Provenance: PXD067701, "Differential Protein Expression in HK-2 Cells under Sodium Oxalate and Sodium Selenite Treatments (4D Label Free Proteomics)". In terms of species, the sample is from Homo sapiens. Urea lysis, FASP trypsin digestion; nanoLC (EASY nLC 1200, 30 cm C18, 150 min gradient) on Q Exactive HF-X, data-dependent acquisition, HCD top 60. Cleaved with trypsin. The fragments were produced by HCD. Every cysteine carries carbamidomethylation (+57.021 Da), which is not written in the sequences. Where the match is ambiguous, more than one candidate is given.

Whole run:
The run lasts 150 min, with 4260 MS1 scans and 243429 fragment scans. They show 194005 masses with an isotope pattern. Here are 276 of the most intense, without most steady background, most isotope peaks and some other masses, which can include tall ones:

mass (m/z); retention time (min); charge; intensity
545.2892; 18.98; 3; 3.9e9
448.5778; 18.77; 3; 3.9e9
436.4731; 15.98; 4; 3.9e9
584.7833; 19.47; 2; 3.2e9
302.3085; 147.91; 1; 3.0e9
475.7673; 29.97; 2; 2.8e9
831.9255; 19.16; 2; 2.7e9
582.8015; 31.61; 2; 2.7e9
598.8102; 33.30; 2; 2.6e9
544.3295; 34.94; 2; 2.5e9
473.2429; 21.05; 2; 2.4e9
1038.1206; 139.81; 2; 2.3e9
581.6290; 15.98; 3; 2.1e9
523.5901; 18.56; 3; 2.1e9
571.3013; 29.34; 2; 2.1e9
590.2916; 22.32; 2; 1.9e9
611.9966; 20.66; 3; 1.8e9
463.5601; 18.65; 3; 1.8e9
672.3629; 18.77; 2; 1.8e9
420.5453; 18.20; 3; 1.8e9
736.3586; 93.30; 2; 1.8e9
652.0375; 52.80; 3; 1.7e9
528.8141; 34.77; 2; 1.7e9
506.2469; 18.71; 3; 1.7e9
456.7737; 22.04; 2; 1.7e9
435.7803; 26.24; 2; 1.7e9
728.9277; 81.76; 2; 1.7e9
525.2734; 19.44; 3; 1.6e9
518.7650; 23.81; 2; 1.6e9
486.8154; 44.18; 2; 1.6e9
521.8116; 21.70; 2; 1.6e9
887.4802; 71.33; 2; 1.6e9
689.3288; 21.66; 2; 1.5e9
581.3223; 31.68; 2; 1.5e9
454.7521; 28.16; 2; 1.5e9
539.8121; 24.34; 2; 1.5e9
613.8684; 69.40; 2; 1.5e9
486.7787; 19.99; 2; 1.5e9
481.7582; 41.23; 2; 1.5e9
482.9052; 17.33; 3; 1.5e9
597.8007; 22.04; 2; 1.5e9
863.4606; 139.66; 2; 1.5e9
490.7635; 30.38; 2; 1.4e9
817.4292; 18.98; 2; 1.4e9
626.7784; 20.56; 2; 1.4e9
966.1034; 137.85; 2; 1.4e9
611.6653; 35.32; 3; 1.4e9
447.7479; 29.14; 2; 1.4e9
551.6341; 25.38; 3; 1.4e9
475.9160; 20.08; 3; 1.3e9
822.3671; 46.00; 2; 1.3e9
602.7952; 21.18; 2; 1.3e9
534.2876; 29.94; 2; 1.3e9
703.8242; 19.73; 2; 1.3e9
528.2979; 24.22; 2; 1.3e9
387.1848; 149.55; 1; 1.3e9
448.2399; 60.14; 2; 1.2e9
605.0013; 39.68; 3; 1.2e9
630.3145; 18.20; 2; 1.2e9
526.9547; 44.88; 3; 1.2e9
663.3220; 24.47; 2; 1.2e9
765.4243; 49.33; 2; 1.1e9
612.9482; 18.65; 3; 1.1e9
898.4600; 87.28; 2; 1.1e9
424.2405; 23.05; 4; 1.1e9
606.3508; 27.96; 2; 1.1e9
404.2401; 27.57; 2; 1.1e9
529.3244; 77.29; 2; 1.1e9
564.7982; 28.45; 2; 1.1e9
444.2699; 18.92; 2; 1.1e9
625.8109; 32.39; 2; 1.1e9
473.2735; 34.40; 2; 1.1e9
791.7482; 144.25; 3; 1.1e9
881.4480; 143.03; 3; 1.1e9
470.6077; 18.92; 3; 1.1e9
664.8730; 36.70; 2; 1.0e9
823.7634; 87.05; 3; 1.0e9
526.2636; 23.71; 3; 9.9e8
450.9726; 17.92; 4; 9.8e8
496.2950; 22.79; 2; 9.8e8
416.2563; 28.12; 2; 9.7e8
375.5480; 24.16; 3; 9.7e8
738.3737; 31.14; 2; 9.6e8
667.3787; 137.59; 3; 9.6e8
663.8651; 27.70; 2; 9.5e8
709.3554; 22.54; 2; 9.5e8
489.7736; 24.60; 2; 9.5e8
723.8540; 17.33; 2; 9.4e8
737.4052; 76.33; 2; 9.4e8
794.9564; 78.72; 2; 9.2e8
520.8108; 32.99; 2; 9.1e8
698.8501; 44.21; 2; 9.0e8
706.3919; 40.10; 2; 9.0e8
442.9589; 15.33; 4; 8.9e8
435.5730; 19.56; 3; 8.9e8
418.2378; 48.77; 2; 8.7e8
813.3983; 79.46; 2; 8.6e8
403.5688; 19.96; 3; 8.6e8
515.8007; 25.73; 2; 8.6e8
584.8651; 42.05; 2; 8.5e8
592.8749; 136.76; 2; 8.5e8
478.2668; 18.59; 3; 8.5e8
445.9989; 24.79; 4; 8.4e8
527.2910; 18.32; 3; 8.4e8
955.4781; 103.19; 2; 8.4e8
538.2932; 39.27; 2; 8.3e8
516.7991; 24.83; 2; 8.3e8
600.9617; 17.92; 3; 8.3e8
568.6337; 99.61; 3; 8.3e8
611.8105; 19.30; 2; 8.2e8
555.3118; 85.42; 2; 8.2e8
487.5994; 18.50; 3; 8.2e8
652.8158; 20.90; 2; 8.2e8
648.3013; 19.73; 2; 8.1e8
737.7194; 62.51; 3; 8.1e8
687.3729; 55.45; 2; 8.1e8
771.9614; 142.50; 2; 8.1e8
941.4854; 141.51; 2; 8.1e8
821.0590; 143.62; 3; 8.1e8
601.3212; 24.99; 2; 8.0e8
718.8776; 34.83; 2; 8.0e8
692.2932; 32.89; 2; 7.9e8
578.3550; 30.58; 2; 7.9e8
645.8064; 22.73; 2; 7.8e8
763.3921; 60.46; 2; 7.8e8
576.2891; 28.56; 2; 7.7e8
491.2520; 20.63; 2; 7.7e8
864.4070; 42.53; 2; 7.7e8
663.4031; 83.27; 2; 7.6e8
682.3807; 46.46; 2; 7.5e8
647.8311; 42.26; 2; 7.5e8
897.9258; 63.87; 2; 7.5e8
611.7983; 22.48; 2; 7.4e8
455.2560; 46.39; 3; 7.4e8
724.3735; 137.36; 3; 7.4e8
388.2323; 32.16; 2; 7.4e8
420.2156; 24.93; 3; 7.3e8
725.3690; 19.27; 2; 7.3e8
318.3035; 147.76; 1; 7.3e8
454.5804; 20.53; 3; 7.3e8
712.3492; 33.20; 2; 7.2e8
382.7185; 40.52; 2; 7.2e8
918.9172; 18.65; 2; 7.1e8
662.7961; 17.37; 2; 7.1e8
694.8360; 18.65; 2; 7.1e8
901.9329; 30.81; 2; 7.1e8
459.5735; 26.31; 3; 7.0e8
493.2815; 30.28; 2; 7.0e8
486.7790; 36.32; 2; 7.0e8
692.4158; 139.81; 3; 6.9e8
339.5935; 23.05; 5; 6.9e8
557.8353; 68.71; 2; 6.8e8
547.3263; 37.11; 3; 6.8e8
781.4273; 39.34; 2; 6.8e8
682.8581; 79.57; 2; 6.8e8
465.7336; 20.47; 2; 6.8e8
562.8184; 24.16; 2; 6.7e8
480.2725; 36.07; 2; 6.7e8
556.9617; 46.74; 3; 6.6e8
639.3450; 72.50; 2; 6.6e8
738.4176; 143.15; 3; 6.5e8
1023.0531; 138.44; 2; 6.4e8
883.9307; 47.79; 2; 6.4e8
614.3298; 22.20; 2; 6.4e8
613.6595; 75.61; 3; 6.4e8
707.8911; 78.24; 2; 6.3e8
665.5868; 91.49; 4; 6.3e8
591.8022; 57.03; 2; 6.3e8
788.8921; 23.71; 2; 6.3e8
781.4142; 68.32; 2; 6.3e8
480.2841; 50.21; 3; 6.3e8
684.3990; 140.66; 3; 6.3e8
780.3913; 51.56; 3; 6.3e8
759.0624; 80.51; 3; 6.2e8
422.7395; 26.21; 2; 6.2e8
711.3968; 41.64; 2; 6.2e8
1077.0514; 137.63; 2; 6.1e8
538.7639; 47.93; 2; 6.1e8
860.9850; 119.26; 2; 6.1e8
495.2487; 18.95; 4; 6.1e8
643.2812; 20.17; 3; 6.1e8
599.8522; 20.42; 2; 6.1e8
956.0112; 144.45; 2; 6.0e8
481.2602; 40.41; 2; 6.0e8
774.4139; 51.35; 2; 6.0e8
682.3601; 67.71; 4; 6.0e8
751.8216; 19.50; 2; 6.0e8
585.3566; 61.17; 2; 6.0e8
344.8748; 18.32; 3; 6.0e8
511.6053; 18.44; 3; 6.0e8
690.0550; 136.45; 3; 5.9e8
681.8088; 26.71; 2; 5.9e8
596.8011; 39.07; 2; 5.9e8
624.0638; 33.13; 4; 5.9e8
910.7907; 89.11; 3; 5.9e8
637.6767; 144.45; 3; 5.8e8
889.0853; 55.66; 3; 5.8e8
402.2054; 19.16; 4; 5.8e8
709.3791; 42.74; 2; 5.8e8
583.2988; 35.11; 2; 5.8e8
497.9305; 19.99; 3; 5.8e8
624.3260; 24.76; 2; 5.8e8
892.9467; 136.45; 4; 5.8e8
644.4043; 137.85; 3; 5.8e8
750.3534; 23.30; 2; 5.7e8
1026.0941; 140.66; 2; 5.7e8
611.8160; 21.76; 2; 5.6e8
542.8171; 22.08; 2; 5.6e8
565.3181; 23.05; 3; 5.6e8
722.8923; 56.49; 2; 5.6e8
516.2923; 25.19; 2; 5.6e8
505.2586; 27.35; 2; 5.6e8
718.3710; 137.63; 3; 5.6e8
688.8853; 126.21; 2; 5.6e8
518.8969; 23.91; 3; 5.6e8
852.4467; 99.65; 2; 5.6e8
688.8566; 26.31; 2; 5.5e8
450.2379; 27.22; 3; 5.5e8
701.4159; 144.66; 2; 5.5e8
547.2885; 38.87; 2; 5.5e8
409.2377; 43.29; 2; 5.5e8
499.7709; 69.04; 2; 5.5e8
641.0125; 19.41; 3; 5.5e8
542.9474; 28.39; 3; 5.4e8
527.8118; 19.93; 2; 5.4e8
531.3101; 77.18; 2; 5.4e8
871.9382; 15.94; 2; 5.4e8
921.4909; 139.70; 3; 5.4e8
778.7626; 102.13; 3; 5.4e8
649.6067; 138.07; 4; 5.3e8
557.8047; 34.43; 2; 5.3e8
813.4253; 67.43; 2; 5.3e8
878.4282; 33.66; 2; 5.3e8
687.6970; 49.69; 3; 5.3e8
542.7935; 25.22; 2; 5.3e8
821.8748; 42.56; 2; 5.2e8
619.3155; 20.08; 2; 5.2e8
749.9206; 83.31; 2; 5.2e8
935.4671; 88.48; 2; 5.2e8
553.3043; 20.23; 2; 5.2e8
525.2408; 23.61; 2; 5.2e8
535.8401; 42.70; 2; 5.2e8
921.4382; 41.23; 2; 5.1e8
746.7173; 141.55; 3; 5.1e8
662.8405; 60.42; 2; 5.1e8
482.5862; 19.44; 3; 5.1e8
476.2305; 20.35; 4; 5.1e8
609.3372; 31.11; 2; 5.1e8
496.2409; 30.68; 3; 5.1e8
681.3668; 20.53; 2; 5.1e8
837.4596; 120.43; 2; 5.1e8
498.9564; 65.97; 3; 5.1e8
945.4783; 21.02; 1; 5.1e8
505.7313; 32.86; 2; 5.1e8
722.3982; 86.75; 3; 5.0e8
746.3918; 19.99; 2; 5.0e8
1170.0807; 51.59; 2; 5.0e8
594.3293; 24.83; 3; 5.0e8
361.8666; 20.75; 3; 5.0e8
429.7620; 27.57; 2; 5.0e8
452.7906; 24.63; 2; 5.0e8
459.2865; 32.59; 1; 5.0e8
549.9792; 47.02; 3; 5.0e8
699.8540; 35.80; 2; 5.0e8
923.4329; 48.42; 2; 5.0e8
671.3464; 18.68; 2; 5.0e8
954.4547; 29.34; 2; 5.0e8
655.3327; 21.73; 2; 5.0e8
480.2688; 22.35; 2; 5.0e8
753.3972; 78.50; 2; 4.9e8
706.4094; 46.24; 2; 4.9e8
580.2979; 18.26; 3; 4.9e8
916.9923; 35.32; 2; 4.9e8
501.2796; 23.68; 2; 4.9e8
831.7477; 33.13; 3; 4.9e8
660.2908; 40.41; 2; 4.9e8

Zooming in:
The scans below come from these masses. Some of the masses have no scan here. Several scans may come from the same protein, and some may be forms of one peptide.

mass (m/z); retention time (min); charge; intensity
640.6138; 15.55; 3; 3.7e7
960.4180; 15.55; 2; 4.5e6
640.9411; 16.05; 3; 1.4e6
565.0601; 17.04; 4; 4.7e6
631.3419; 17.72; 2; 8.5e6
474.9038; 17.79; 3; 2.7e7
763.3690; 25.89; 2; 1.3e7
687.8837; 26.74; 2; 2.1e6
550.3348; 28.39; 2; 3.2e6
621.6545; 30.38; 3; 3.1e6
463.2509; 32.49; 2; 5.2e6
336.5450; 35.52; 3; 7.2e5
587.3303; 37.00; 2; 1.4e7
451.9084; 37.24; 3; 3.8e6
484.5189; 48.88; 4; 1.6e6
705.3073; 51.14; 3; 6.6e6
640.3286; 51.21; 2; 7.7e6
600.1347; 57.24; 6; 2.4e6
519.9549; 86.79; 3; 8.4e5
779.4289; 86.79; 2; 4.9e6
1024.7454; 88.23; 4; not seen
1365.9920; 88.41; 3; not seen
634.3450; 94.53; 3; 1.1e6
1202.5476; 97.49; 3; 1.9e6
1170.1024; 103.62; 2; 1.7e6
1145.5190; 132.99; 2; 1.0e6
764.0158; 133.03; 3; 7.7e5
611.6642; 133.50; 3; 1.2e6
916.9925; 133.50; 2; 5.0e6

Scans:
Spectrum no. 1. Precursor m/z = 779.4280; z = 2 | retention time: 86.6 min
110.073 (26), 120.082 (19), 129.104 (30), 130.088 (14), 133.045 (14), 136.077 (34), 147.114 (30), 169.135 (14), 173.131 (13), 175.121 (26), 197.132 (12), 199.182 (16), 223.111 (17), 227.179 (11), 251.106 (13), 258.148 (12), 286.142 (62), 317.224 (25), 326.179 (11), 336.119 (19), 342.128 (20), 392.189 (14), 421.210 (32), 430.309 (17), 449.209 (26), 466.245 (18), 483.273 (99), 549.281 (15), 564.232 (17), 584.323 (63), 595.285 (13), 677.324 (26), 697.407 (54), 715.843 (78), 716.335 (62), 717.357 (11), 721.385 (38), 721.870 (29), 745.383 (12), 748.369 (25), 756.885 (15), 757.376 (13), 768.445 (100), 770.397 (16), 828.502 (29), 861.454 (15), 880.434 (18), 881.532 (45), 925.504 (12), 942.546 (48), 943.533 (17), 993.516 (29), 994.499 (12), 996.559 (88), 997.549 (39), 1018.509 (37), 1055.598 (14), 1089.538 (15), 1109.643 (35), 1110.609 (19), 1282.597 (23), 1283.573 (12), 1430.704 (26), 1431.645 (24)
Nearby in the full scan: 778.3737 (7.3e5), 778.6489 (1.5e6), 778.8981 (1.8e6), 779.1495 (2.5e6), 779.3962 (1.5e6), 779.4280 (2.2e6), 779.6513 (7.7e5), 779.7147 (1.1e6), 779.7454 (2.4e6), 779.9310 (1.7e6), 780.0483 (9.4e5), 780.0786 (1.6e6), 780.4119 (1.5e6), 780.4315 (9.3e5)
Call: IGDYLDIAITPPNR (0.99)
From: Histone deacetylase complex subunit SAP18 (SAP18, O00422)
What each peak is:
mz,ion
136.077,imm. Y
175.121,y1
258.148,a3
286.142,b3
392.189,internal DYL
421.210,a4
449.209,b4
466.245,y4-NH3
483.273,y4
584.323,y5
677.324,b6
697.407,y6
768.445,y7
881.532,y8
996.559,y9
1109.643,y10

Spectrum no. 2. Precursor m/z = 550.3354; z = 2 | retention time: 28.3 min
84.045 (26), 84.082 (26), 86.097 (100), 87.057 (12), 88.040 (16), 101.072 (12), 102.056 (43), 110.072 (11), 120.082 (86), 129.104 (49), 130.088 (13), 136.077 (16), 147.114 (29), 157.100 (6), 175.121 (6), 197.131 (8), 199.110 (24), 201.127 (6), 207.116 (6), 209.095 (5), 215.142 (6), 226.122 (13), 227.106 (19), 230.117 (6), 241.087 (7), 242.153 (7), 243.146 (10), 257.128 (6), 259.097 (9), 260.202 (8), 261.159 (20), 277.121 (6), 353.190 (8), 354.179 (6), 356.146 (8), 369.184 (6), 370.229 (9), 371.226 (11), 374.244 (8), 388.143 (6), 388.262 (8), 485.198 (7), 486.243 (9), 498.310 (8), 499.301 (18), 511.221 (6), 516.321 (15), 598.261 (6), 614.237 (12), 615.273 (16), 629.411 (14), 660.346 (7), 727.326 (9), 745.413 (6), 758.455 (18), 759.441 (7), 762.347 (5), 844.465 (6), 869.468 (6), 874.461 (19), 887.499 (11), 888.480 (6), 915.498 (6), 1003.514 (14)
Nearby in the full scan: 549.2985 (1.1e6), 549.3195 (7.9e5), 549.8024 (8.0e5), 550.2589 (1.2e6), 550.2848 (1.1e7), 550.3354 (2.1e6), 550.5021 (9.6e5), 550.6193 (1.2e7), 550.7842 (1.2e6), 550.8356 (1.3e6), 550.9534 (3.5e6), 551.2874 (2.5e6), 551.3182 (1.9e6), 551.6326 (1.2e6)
Call: unassigned

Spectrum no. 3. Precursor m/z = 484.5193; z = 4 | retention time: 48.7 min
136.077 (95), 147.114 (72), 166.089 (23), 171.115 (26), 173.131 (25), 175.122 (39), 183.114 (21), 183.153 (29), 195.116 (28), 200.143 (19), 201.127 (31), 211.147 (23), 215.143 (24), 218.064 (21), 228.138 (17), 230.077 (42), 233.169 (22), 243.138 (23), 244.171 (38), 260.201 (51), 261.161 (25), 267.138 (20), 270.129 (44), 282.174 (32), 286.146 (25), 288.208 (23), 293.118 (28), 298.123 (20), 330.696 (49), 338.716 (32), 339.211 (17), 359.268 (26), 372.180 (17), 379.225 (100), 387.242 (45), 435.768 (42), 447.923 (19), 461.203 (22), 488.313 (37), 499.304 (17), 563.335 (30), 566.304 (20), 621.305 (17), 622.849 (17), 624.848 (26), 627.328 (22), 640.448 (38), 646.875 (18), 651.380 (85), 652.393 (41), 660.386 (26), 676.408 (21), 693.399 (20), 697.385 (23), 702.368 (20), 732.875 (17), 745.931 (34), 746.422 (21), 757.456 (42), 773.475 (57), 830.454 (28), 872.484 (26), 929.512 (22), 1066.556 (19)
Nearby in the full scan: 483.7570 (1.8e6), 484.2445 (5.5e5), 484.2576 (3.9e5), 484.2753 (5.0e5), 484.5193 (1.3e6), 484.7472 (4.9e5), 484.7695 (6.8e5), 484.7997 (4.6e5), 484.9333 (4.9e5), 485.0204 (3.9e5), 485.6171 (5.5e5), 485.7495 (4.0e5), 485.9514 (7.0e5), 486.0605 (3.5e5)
Call: IGCNPTILHVHELYIR (0.90)
From: Branched-chain alpha-ketoacid dehydrogenase kinase (BCKDK, O14874)
What each peak is:
mz,ion
136.077,imm. Y
171.115,b2
175.122,y1
288.208,y2
646.875,y10^2+
693.399,y5
745.931,y12^2+
830.454,y6
929.512,y7

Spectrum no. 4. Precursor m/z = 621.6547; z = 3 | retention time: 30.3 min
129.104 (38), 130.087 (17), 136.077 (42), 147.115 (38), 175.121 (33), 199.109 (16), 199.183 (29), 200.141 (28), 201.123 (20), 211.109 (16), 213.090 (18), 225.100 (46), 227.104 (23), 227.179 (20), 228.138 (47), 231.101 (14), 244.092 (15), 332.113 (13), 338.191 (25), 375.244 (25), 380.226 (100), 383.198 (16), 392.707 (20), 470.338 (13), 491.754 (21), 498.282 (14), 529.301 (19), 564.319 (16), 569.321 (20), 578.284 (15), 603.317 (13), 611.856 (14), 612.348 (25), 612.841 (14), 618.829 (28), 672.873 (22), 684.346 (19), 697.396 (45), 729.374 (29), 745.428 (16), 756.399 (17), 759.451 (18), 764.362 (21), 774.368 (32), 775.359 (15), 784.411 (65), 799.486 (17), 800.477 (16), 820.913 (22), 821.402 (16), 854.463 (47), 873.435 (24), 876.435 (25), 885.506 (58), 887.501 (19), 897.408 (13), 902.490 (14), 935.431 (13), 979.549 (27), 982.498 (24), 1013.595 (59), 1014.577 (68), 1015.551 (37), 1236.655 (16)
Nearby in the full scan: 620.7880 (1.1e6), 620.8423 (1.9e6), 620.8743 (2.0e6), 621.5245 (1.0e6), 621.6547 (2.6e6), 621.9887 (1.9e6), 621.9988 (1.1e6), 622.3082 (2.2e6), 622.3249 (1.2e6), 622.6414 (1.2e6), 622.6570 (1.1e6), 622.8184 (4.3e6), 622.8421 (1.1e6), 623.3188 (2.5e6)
Call: LGTEPEPDAVGLDSGHIR (0.80)
From: Thiosulfate sulfurtransferase (TST, Q16762), if the peptide is right
What each peak is:
mz,ion
175.121,y1
383.198,b4-H2O
569.321,y5
618.829,y12^2+
684.346,y6
854.463,y8
1236.655,y12

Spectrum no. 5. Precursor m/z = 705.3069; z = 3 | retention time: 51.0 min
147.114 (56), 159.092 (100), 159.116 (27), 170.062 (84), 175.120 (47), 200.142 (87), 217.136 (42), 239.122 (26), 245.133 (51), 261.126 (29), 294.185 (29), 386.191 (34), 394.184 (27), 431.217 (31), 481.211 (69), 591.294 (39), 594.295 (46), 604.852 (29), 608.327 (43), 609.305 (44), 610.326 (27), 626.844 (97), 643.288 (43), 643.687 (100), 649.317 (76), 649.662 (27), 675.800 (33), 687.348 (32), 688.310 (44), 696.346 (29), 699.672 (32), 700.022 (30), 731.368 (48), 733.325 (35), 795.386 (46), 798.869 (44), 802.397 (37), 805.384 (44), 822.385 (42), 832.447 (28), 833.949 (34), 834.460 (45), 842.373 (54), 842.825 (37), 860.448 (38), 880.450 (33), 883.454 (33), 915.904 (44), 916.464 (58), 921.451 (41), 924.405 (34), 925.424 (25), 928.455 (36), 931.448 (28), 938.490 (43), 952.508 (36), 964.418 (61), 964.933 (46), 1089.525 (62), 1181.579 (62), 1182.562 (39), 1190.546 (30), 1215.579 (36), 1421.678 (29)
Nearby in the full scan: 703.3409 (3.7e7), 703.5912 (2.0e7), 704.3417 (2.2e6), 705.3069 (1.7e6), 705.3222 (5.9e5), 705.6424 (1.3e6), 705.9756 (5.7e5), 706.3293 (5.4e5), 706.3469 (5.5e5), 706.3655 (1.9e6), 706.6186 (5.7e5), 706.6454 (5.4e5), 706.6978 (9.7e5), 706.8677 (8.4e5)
Call: WPFSMDCTGTEAHISSCK (0.90)
From: Lysyl oxidase homolog 2 (LOXL2, Q9Y4K0)
What each peak is:
mz,ion
147.114,y1
159.092,imm. W
394.184,y3
431.217,b3
481.211,y4
594.295,y5
675.800,y12^2+
731.368,y6
733.325,y13^2+
802.397,y7
931.448,y8
964.418,y17^2+
1089.525,y10
1190.546,y11

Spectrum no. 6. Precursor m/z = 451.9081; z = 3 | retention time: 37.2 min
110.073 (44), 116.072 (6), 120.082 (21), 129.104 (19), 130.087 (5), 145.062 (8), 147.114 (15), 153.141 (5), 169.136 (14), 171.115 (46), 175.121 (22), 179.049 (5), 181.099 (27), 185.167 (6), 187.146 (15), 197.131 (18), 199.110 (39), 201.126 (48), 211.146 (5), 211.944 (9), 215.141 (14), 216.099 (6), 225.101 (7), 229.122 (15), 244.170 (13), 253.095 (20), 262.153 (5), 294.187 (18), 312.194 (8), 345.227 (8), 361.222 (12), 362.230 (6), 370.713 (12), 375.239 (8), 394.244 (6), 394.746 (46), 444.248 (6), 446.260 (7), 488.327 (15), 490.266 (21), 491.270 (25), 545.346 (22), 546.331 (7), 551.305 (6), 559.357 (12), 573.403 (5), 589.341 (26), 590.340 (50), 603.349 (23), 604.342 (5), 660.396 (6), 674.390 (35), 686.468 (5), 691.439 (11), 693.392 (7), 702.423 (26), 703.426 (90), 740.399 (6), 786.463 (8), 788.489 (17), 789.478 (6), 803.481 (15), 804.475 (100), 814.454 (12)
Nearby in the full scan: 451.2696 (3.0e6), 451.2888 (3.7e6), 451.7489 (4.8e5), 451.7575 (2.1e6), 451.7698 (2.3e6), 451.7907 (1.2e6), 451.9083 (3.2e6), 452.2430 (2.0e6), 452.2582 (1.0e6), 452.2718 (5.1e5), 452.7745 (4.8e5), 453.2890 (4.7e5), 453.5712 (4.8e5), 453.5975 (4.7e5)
Call: DHTIFHDISLR (0.85)
From: Small ribosomal subunit protein uS5m (MRPS5, P82675)
What each peak is:
mz,ion
110.073,imm. H
120.082,imm. F
175.121,y1
225.101,a2
253.095,b2
370.713,y6^2+
375.239,y3
444.248,y7^2+
488.327,y4
551.305,y9^2+
603.349,y5
740.399,y6

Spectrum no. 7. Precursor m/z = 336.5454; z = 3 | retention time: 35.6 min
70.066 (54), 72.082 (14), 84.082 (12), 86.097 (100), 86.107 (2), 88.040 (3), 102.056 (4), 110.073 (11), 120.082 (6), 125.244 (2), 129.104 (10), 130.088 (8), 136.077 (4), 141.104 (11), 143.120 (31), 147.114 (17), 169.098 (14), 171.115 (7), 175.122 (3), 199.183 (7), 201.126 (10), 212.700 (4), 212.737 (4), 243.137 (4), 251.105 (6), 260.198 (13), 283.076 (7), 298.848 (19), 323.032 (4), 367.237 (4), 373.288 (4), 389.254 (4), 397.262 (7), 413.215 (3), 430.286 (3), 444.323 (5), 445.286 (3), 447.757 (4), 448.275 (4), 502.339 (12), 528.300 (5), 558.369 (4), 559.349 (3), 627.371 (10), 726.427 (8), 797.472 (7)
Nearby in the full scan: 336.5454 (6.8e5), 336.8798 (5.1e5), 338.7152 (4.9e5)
Call: LPAVVMHLK (0.99)
From: Protein IWS1 homolog (IWS1, Q96ST2)
What each peak is:
mz,ion
70.066,imm. P
72.082,imm. V
84.082,imm. K-NH3
86.097,imm. L/I
110.073,imm. H
129.104,y1-H2O
130.088,y1-NH3
141.104,internal PA-CO
143.120,internal AV-CO
147.114,y1
169.098,internal PA
171.115,internal AV
260.198,y2
298.848,y8^3+
367.237,internal PAVV
397.262,y3
447.757,y8^2+
528.300,y4
627.371,y5
726.427,y6
797.472,y7

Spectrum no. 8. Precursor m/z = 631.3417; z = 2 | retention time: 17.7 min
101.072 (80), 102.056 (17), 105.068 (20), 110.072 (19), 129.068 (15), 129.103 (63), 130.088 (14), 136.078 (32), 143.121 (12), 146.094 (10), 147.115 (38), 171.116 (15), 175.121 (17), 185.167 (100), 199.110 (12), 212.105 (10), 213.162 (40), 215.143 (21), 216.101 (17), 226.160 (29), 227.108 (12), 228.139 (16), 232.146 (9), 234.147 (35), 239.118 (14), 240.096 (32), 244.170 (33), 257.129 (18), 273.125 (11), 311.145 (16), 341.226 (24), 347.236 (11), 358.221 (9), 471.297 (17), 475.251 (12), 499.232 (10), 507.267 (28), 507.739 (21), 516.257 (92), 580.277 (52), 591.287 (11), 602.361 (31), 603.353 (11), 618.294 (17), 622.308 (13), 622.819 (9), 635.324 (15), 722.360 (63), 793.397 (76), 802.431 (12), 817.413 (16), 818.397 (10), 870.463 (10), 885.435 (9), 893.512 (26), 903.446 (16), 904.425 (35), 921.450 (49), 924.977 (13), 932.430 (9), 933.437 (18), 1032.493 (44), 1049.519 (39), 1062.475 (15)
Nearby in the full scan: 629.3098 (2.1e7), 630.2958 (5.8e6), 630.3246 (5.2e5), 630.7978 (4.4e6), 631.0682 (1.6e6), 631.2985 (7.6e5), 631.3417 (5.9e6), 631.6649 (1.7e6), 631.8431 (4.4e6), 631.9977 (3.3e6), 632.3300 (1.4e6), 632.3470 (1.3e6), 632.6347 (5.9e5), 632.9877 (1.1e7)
Call: LVQQASQCLSK (0.99)
From: Heterogeneous nuclear ribonucleoprotein U-like protein 2 (HNRNPUL2, Q1KMD3)
What each peak is:
mz,ion
101.072,imm. Q
129.103,y1-H2O
130.088,y1-NH3
147.115,y1
185.167,a2
213.162,b2
216.101,internal SQ
228.139,internal VQ
234.147,y2
257.129,internal QQ
341.226,b3
347.236,y3
507.267,y4
516.257,y9-H2O^2+
618.294,y5-NH3
622.819,p-NH3^2+
635.324,y5
722.360,y6
793.397,y7
903.446,y8-H2O
904.425,y8-NH3
921.450,y8
1032.493,y9-NH3
1049.519,y9

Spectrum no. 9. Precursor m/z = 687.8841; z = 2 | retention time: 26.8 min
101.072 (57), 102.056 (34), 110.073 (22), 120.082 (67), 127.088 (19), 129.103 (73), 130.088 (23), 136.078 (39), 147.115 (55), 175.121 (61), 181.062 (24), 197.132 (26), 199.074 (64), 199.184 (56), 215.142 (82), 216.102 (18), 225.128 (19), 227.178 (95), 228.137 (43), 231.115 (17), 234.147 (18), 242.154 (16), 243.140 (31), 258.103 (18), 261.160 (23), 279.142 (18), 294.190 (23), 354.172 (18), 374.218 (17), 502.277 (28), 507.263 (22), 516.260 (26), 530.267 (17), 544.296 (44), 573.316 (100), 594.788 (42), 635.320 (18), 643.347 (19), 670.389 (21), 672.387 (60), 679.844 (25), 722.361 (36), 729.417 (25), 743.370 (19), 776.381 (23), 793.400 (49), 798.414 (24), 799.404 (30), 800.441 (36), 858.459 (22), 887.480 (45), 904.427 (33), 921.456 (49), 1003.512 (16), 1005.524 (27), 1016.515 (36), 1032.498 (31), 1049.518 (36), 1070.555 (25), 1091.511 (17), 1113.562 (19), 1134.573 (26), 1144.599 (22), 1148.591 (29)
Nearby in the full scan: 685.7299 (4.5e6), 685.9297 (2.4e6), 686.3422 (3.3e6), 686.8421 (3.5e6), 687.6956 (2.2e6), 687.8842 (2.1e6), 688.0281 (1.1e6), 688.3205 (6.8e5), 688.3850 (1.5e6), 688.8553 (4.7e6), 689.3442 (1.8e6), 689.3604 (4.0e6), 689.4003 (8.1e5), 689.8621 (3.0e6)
Against scan 8, the neutral mass is about 113.08 Da heavier. Shared peaks include scan 8's y1, y2, y4, y5, y6, y7, y8 and y9.
Call: LLVQQASQCLSK (0.99)
From: Heterogeneous nuclear ribonucleoprotein U-like protein 2 (HNRNPUL2, Q1KMD3)
What each peak is:
mz,ion
101.072,imm. Q
129.103,y1-H2O
130.088,y1-NH3
147.115,y1
199.184,a2
227.178,b2
234.147,y2
507.263,y4
516.260,y9-H2O^2+
635.320,y5
722.361,y6
793.400,y7
904.427,y8-NH3
921.456,y8
1032.498,y9-NH3
1049.518,y9
1148.591,y10

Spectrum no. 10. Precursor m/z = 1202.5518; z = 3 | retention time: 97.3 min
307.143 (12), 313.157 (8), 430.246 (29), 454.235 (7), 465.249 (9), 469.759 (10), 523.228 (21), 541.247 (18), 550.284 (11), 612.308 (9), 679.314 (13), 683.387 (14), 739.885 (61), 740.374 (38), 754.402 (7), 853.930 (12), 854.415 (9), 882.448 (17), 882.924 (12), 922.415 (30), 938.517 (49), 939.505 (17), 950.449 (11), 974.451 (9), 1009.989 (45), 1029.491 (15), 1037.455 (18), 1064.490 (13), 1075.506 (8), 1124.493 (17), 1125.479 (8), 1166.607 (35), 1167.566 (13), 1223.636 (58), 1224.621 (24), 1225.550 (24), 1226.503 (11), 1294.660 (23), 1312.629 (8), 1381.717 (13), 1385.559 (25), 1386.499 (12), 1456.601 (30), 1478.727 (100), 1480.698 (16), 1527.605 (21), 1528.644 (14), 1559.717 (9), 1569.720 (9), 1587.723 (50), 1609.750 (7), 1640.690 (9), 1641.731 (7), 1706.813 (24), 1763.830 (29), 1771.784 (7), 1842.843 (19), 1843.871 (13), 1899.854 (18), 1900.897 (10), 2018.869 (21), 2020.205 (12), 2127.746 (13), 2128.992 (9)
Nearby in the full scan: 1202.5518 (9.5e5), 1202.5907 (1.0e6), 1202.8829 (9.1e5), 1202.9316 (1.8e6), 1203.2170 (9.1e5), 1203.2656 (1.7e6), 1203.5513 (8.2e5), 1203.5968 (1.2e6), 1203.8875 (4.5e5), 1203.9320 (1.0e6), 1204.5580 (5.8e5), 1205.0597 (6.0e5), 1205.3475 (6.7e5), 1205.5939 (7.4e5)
Call: GEGPIWLDNLHCTGNEATLAACTSN(+0.98)GWGVTDCK (0.90)
From: Lysyl oxidase homolog 2 (LOXL2, Q9Y4K0)
What each peak is:
mz,ion
307.143,y2
454.235,b5
523.228,y4
679.314,y6
922.415,y8
974.451,b18-H2O^2+
1037.455,y9
1075.506,b20^2+
1124.493,y10
1225.550,y11
1385.559,y12
1456.601,y13
1527.605,y14
1640.690,y15
1641.731,b31-NH3^2+

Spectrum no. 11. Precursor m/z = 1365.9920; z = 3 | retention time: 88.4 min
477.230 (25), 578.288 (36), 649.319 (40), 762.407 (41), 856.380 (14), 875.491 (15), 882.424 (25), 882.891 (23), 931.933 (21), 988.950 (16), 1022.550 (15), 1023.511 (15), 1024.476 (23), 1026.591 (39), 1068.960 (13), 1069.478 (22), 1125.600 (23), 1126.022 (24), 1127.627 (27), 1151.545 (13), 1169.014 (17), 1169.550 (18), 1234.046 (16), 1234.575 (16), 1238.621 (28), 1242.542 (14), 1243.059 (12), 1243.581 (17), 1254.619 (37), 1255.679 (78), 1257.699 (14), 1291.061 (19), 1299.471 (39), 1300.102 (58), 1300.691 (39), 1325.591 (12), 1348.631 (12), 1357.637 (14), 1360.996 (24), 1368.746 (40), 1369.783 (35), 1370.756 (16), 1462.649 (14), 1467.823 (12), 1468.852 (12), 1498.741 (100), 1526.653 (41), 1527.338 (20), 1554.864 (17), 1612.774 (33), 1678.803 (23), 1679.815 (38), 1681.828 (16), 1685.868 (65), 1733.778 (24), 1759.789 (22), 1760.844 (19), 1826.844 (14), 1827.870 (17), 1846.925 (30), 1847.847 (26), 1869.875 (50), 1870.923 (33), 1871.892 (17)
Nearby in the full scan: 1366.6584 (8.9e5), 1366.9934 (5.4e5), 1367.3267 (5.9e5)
Call: SNNTSKPSHSVDAHTAEVNCLSFNPYSEFILATGSADK (0.90)
From: Histone-binding protein RBBP4 (RBBP4, Q09028)
What each peak is:
mz,ion
477.230,y5
578.288,y6
649.319,y7
762.407,y8
875.491,y9
931.933,b18^2+
988.950,b19^2+
1022.550,y10
1068.960,b20^2+
1169.014,b22^2+
1234.046,b23-NH3^2+
1238.621,y12
1242.542,b23^2+
1291.061,b24-NH3^2+
1325.591,b13
1462.649,b14
1498.741,y14
1612.774,y15
1759.789,b32^2+

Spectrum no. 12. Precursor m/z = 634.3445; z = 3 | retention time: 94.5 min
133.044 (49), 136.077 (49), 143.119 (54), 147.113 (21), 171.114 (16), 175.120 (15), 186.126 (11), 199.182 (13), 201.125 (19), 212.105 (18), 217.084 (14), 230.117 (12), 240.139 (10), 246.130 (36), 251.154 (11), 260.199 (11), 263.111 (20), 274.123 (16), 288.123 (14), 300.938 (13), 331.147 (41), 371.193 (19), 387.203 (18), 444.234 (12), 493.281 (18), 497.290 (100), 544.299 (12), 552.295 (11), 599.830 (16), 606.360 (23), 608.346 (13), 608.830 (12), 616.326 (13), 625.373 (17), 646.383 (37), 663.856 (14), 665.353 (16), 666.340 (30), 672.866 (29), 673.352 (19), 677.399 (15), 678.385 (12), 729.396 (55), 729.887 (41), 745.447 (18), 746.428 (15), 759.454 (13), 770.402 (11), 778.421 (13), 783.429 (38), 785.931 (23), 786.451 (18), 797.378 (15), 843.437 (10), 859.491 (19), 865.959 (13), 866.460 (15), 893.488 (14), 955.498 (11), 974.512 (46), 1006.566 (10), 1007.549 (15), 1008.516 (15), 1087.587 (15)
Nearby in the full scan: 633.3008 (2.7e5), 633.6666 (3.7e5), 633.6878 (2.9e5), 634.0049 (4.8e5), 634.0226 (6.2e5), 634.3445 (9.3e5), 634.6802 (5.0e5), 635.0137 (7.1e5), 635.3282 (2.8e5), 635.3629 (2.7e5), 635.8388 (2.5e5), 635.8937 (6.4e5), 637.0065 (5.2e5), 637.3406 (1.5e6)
Call: GLCLLEQIDSFKPPQR (0.99)
From: HBS1-like protein (HBS1L, Q9Y450)
What each peak is:
mz,ion
133.044,imm. C(cam)
143.119,a2
171.114,b2
175.120,y1
331.147,b3
371.193,internal LEQ
444.234,b4
497.290,y4
544.299,y9^2+
599.830,y10-NH3^2+
608.346,y5-NH3
625.373,y5
663.856,y11-H2O^2+
672.866,y11^2+
729.396,y12^2+
785.931,y13^2+
797.378,b7-NH3
859.491,y7
865.959,y14^2+
866.460,y14^2+ M+1
974.512,y8
1087.587,y9

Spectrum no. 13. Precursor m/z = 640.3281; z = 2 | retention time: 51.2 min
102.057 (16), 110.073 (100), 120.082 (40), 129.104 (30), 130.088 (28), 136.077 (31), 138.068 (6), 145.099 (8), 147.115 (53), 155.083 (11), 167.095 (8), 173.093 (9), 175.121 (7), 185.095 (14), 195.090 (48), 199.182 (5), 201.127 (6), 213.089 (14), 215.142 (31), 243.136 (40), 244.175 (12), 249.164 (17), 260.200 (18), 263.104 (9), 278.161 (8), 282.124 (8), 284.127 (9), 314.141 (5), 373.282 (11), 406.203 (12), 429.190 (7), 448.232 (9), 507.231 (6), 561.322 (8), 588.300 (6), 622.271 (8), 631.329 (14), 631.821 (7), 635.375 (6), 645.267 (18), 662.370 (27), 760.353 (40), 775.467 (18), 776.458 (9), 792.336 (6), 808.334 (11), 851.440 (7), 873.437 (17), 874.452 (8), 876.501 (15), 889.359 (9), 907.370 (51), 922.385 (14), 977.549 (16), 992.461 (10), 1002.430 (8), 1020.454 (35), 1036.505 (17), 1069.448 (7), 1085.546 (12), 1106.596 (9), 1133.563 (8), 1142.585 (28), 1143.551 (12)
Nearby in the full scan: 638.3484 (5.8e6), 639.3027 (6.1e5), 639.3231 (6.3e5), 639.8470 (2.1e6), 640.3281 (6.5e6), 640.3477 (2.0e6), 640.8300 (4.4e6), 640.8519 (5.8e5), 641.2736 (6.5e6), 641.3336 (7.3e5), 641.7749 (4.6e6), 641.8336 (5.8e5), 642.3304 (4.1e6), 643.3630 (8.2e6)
Call: none found

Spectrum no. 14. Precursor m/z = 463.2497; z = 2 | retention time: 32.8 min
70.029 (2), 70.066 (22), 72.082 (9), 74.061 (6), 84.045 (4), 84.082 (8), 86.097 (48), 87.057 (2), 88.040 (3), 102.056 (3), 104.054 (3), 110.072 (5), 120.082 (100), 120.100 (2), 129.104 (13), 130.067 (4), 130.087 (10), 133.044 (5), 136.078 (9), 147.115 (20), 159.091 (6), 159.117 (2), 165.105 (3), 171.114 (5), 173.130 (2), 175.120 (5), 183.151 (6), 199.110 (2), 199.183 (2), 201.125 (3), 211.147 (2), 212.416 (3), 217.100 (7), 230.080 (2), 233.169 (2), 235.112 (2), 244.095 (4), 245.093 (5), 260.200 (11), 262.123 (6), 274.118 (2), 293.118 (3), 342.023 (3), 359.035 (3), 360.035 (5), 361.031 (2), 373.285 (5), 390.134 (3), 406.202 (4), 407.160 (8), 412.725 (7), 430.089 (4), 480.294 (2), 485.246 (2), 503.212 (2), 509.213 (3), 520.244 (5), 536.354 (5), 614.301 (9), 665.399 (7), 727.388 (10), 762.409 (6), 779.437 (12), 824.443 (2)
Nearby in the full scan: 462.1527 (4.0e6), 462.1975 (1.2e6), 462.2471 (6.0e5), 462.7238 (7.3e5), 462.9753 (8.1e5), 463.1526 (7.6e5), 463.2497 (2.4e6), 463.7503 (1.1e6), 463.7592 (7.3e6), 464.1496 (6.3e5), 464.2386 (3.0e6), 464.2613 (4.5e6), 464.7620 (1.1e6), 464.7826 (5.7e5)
Call: TPLEFYR (0.55)
From: Bleomycin hydrolase (BLMH, Q13867), if the peptide is right
What each peak is:
mz,ion
70.066,imm. P
74.061,a1
84.045,imm. E-H2O
86.097,imm. L/I
102.056,imm. E
120.082,imm. F
136.078,imm. Y
171.114,a2
175.120,y1
183.151,internal PL-CO
199.110,b2
211.147,internal PL
412.725,y6^2+
485.246,y3
614.301,y4
727.388,y5
824.443,y6

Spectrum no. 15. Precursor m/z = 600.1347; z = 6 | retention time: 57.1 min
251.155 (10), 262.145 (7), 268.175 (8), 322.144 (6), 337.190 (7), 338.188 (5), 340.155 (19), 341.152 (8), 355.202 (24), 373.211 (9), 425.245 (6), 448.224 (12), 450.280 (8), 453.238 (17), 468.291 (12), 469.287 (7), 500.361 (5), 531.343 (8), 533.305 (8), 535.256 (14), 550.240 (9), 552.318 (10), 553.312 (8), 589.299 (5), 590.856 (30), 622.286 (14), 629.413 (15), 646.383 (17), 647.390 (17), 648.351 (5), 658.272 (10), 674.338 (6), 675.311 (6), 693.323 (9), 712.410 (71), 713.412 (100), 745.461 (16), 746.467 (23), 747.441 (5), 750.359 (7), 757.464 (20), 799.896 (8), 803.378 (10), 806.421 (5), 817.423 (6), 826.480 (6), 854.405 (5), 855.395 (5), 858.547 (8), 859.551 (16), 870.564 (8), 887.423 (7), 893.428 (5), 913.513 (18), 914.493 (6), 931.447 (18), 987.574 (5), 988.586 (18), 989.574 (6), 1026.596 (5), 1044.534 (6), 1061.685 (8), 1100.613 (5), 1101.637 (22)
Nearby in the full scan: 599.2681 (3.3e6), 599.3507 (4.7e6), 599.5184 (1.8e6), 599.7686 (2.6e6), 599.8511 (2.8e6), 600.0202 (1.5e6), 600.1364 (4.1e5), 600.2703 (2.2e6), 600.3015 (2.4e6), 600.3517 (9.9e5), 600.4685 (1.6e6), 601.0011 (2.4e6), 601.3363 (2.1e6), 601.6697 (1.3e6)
Call: LHSFESHKDEIFQVQWSPHNETILASSGTDR (0.60)
From: Histone-binding protein RBBP4 (RBBP4, Q09028), if the peptide is right
What each peak is:
mz,ion
251.155,b2
338.188,b3
448.224,y4
535.256,y5
622.286,y6
675.311,y7-H2O
693.323,y7
799.896,b13^2+
806.421,y8
Likely interfering peptide: KGTQCVEQIQELVLR, 3+, precursor 601.00. Ions: y4 500.361, b6 674.338, y6 757.464, b8 931.447, b9 1044.534

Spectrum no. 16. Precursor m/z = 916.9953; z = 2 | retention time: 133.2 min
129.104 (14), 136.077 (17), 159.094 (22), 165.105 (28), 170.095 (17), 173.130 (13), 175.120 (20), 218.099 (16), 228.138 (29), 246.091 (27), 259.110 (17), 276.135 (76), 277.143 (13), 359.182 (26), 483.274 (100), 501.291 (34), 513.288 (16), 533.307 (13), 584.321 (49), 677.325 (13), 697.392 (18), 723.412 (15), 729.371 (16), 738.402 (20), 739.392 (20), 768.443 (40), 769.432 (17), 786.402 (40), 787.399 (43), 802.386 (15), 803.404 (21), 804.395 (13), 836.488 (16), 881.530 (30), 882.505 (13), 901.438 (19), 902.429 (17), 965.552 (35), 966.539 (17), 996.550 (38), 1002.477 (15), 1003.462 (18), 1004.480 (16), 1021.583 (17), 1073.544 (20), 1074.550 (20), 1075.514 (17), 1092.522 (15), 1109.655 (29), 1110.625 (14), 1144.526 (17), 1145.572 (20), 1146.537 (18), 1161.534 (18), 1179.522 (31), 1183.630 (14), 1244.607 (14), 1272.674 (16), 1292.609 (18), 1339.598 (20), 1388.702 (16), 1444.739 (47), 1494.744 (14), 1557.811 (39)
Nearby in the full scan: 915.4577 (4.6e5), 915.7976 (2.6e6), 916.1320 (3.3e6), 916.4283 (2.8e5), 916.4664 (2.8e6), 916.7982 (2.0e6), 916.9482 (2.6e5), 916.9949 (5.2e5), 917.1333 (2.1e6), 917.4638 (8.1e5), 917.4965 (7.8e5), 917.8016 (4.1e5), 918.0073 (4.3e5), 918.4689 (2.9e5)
Compared with scan 1, the neutral mass is about 275.13 Da heavier. Shared peaks include that scan's y1, y4, y5, y6, y7, y8 and y9.
Call: FQIGDYLDIAITPPNR (0.99)
From: Histone deacetylase complex subunit SAP18 (SAP18, O00422)
What each peak is:
mz,ion
136.077,imm. Y
175.120,y1
259.110,b2-NH3
276.135,b2
483.274,y4
584.321,y5
697.392,y6
768.443,y7
881.530,y8
996.550,y9
1272.674,y11
1444.739,y13
1557.811,y14

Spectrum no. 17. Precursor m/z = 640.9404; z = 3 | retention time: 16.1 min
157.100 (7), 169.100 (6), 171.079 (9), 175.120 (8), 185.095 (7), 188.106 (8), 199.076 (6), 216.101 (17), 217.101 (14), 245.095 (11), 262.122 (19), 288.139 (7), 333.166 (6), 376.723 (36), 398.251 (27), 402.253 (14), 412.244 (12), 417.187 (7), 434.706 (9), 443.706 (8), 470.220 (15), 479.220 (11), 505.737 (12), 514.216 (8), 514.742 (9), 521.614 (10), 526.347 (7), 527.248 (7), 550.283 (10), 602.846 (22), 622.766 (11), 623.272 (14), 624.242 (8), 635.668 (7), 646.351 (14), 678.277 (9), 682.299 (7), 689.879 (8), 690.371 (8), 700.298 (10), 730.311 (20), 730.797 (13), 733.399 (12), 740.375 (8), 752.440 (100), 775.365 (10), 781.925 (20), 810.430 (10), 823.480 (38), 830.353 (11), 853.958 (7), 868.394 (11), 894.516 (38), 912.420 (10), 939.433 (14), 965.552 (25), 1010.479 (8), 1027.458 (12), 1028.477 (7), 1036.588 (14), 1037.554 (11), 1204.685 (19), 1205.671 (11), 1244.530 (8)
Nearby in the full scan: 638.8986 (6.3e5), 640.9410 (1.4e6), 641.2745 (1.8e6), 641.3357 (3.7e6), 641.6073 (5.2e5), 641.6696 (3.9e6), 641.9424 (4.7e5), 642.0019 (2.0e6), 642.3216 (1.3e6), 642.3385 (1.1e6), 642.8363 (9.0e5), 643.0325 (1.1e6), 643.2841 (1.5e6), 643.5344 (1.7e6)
Call: FNAESQGCN(+0.98)HEEDAGVR (0.90)
From: Lysyl oxidase homolog 2 (LOXL2, Q9Y4K0)
What each peak is:
mz,ion
175.120,y1
245.095,b2-NH3
262.122,b2
333.166,b3
402.253,y4
514.216,y9^2+
622.766,y11^2+
623.272,y11^2+ M+1
678.277,y12-NH3^2+
730.311,y13^2+
775.365,y7
830.353,y15^2+
912.420,y8
1027.458,y9
1244.530,y11

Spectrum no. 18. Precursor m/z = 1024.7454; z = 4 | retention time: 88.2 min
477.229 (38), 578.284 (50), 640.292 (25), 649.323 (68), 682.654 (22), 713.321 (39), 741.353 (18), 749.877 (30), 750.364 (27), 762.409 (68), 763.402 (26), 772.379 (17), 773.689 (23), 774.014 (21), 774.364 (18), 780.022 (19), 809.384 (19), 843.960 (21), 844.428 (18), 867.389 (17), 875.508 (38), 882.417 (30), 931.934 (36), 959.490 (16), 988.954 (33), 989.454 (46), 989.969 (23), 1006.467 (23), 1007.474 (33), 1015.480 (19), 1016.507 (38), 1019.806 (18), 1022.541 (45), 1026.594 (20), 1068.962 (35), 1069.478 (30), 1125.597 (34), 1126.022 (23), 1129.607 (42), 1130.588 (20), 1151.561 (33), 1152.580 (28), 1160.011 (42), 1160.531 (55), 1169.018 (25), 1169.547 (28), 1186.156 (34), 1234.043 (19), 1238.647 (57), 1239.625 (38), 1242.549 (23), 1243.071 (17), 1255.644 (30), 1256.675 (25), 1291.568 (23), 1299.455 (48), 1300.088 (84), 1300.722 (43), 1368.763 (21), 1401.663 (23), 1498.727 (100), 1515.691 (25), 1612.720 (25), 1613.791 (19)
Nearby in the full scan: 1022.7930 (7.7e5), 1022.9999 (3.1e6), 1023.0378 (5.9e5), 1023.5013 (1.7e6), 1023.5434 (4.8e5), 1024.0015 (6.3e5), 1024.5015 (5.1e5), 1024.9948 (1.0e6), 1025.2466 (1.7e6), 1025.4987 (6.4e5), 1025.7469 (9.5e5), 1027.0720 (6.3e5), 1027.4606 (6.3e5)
Same neutral mass as scan 11, at another charge and at about the same time. The peaks in common include scan 11's b23^2+, y5, y6, y7, y8, y10, y12 and y14.
Call: SNNTSKPSHSVDAHTAEVNCLSFNPYSEFILATGSADK (0.90)
From: Histone-binding protein RBBP4 (RBBP4, Q09028)
What each peak is:
mz,ion
477.229,y5
578.284,y6
649.323,y7
741.353,y14-NH3^2+
749.877,y14^2+
762.409,y8
882.417,b17^2+
931.934,b18^2+
988.954,b19^2+
989.454,b19^2+ M+1
1022.541,y10
1068.962,b20^2+
1160.011,b22-H2O^2+
1160.531,b22-NH3^2+
1169.018,b22^2+
1234.043,b23-NH3^2+
1238.647,y12
1242.549,b23^2+
1401.663,y13
1498.727,y14

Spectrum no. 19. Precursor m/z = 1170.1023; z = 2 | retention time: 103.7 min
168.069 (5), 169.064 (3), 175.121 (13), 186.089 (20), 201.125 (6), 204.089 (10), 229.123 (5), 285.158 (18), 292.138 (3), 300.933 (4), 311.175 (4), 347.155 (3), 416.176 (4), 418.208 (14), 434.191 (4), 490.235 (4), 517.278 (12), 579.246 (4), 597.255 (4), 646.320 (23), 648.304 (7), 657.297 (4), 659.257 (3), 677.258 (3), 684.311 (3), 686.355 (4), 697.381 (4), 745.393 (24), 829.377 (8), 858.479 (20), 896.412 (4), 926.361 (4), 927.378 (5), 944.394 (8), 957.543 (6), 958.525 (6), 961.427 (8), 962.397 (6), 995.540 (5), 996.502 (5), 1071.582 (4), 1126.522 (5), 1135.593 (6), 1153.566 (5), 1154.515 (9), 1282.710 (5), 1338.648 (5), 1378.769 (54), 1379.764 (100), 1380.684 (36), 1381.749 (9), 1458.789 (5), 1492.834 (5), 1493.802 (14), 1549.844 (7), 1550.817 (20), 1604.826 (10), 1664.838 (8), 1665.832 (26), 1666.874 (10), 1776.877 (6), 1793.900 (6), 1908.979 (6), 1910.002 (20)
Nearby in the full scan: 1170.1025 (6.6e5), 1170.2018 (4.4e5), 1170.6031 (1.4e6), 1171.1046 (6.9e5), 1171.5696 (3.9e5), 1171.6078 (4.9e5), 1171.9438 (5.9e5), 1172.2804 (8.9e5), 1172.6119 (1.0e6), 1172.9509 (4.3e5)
Call: GQVFDQN(+0.98)GNPLPNVIVEVQDR (0.45); GQVFDQNGNPLPN(+0.98)VIVEVQDR (0.25); GQVFDQNGN(+0.98)PLPNVIVEVQDR (0.15)
From: Carboxypeptidase M (CPM, P14384)
What each peak is for the first candidate:
mz,ion
169.064,b2-NH3
175.121,y1
186.089,b2
285.158,b3
311.175,internal PNV
418.208,y3
490.235,internal QVFD
517.278,y4
646.320,y5
657.297,b6-H2O
745.393,y6
858.479,y7
944.394,b9-NH3
957.543,y8
961.427,b9
1071.582,y9
1154.515,b11-NH3
1378.769,y12
1492.834,y13
1549.844,y14

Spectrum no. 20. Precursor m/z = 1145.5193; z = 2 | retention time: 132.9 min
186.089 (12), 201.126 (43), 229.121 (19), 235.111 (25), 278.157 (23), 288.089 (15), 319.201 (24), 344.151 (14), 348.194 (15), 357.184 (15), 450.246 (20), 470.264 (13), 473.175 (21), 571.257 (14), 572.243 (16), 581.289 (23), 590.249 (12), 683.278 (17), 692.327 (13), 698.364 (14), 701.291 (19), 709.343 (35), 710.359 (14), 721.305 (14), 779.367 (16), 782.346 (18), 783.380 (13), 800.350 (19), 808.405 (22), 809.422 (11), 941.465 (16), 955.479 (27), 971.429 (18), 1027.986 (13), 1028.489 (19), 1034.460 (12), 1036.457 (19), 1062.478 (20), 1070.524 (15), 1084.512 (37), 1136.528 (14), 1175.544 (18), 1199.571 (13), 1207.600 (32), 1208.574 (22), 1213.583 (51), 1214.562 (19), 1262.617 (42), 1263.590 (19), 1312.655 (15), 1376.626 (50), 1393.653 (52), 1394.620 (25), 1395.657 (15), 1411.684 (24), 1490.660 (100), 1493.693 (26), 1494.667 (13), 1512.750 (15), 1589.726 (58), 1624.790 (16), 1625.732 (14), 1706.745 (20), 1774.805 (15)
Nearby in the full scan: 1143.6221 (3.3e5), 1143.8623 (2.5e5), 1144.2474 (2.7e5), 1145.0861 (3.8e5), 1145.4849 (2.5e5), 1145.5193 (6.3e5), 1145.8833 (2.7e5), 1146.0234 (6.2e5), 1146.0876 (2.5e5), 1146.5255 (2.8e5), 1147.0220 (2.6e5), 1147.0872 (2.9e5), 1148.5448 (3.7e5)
Call: DIDGDGQVNYEEFVQMMTAK (0.99)
From: Calmodulin-1 (CALM1, P0DP23)
What each peak is:
mz,ion
186.089,internal GQ
201.126,a2
229.121,b2
319.201,y3
344.151,b3
450.246,y4
581.289,y5
683.278,b7-H2O
692.327,y6-NH3
701.291,b7
709.343,y6
782.346,b8-H2O
800.350,b8
808.405,y7
955.479,y8
1084.512,y9
1136.528,p-H2O^2+
1213.583,y10
1376.626,y11
1490.660,y12
1589.726,y13
1774.805,y15

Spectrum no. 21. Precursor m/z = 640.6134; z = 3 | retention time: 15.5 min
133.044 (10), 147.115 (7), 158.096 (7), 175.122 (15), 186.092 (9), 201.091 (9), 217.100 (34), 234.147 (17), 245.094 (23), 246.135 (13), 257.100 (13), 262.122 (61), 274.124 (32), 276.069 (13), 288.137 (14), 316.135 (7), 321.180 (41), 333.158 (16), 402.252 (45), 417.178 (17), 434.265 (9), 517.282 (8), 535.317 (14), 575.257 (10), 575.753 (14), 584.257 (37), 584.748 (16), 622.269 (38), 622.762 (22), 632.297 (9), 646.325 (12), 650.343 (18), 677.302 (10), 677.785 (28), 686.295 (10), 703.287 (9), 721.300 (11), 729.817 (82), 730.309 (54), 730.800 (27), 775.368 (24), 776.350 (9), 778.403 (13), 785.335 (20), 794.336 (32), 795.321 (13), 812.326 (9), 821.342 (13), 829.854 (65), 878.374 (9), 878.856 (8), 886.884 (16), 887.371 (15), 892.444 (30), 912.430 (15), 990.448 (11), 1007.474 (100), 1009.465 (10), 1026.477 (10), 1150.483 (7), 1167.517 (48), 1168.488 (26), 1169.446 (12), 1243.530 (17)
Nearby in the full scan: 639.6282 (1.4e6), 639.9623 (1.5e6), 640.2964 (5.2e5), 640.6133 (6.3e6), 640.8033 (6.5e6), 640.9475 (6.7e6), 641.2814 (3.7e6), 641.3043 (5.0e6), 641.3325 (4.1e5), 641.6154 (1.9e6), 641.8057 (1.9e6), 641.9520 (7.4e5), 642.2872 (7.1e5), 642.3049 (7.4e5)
Compared with scan 17, the neutral mass is about 0.98 Da lighter. Shared peaks include that scan's b2, b3, y1, y4, y7 and y8. Moved by the same mass, divided by the ion's charge: that scan's y9 to 1026.477, y11 to 1243.530, y11^2+ to 622.269, y13^2+ to 729.817, y15^2+ to 829.854.
Call: FNAESQGCNHEEDAGVR (0.99)
From: Lysyl oxidase homolog 2 (LOXL2, Q9Y4K0)
What each peak is:
mz,ion
133.044,imm. C(cam)
158.096,y1-NH3
175.122,y1
186.092,internal NA
201.091,internal AE
245.094,b2-NH3
262.122,b2
316.135,b3-NH3
333.158,b3
402.252,y4
517.282,y5
584.748,y10-H2O^2+
622.269,y11^2+
646.325,y6
677.302,b6
677.785,y12-NH3^2+
686.295,y12^2+
721.300,y13-NH3^2+
729.817,y13^2+
775.368,y7
785.335,y14-H2O^2+
794.336,y14^2+
795.321,b14^2+
821.342,y15-NH3^2+
829.854,y15^2+
878.374,y16-NH3^2+
886.884,y16^2+
912.430,y8
1026.477,y9
1168.488,y10-H2O
1243.530,y11

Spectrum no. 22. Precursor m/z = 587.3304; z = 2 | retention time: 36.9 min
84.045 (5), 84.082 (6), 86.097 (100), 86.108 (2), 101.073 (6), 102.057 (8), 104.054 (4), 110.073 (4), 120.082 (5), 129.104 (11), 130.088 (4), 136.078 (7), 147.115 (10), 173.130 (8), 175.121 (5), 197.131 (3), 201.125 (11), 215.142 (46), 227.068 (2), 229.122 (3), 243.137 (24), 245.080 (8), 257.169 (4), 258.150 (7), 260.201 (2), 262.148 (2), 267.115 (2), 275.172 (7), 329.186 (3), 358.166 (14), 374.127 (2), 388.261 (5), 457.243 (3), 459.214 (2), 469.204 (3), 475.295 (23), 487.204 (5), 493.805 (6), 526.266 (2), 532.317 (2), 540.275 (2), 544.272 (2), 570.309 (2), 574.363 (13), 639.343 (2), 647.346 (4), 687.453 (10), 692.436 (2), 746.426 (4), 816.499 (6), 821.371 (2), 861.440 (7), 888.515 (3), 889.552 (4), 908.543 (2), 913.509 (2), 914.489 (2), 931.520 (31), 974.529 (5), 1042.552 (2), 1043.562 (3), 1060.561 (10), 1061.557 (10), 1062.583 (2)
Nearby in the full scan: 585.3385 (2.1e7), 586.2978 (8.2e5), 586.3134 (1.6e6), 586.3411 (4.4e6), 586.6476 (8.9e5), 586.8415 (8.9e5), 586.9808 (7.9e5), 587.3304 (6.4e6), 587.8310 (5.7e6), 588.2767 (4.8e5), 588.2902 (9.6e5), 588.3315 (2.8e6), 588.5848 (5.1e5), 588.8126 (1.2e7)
Call: LEDELVSLQK (0.99)
From: Tropomyosin alpha-1 chain (TPM1, P09493)
What each peak is:
mz,ion
84.045,imm. E-H2O
84.082,imm. K-NH3
86.097,imm. L/I
101.073,imm. Q
102.057,imm. E
129.104,y1-H2O
130.088,y1-NH3
147.115,y1
173.130,internal SL-CO
201.125,internal SL
215.142,a2
227.068,internal ED-H2O
243.137,b2
245.080,internal ED
258.150,y2-NH3
275.172,y2
329.186,internal SLQ
358.166,b3
374.127,internal EDE
388.261,y3
459.214,a4
469.204,b4-H2O
475.295,y4
487.204,b4
574.363,y5
687.453,y6
816.499,y7
913.509,y8-H2O
914.489,y8-NH3
931.520,y8
1042.552,y9-H2O
1043.562,y9-H2O M+1
1060.561,y9
1061.557,y9 M+1

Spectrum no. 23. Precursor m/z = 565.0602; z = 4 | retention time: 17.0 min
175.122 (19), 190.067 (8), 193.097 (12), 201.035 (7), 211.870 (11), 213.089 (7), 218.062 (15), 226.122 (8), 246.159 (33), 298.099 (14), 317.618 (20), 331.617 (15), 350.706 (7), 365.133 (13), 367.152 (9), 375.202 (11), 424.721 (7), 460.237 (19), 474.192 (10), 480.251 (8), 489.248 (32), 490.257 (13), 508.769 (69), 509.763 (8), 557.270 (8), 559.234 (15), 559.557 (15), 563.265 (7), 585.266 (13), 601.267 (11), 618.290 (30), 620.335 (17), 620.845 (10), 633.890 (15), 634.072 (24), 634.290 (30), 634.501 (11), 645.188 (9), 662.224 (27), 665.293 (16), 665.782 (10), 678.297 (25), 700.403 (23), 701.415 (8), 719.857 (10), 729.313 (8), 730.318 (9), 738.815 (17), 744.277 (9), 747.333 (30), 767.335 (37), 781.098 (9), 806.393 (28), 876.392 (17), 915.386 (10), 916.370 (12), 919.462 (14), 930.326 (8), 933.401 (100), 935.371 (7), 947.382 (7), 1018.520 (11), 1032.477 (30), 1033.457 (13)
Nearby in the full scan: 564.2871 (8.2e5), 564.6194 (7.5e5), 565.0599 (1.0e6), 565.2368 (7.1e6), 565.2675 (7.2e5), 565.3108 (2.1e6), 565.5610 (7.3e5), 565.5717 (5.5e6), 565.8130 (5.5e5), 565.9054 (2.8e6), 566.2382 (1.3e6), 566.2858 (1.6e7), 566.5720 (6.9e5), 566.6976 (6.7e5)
Call: AQHVFQHAVPQEGKPITNQK (0.60)
From: Bleomycin hydrolase (BLMH, Q13867), if the peptide is right
What each peak is:
mz,ion
350.706,y6^2+
460.237,b8^2+
490.257,y4
509.763,b9^2+
620.335,y11^2+
700.403,y6
919.462,b8
1018.520,b9

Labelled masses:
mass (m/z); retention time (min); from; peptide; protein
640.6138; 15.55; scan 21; FNAESQGCNHEEDAGVR; LOXL2
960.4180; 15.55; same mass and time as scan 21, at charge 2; FNAESQGCNHEEDAGVR; LOXL2
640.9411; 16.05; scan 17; FNAESQGCN(+0.98)HEEDAGVR; LOXL2
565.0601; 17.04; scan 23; AQHVFQHAVPQEGKPITNQK (uncertain); BLMH, if the peptide is right
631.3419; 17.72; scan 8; LVQQASQCLSK; HNRNPUL2
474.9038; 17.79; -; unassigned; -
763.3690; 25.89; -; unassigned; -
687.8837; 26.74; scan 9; LLVQQASQCLSK; HNRNPUL2
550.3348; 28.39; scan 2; unassigned; -
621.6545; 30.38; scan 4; LGTEPEPDAVGLDSGHIR (uncertain); TST, if the peptide is right
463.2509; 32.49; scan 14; TPLEFYR (uncertain); BLMH, if the peptide is right
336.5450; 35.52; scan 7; LPAVVMHLK; IWS1
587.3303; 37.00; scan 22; LEDELVSLQK; TPM1
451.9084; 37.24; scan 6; DHTIFHDISLR; MRPS5
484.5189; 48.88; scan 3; IGCNPTILHVHELYIR; BCKDK
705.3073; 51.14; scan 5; WPFSMDCTGTEAHISSCK; LOXL2
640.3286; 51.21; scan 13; unassigned; -
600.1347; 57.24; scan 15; LHSFESHKDEIFQVQWSPHNETILASSGTDR (uncertain); RBBP4, if the peptide is right
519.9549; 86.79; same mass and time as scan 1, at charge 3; IGDYLDIAITPPNR; SAP18
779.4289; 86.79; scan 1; IGDYLDIAITPPNR; SAP18
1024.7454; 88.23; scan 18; SNNTSKPSHSVDAHTAEVNCLSFNPYSEFILATGSADK; RBBP4
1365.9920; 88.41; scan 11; SNNTSKPSHSVDAHTAEVNCLSFNPYSEFILATGSADK; RBBP4
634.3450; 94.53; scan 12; GLCLLEQIDSFKPPQR; HBS1L
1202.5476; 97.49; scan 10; GEGPIWLDNLHCTGNEATLAACTSN(+0.98)GWGVTDCK; LOXL2
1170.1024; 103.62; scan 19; GQVFDQN(+0.98)GNPLPNVIVEVQDR (site uncertain); CPM
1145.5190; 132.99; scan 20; DIDGDGQVNYEEFVQMMTAK; CALM1
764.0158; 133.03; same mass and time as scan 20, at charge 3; DIDGDGQVNYEEFVQMMTAK; CALM1
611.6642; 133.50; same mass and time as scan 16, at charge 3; FQIGDYLDIAITPPNR; SAP18
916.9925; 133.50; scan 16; FQIGDYLDIAITPPNR; SAP18

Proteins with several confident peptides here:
- Scans 1 and 16: 2 peptides of Histone deacetylase complex subunit SAP18 (SAP18, O00422). These scans cover residues 127-142 of its 153 residues.
- Scans 5, 10, 17 and 21: 3 peptides of Lysyl oxidase homolog 2 (LOXL2, Q9Y4K0). These scans cover residues 117-149, 259-276 and 407-423 of its 774 residues.
- Scans 8 and 9: 2 peptides of Heterogeneous nuclear ribonucleoprotein U-like protein 2 (HNRNPUL2, Q1KMD3). These scans cover residues 510-521 of its 747 residues.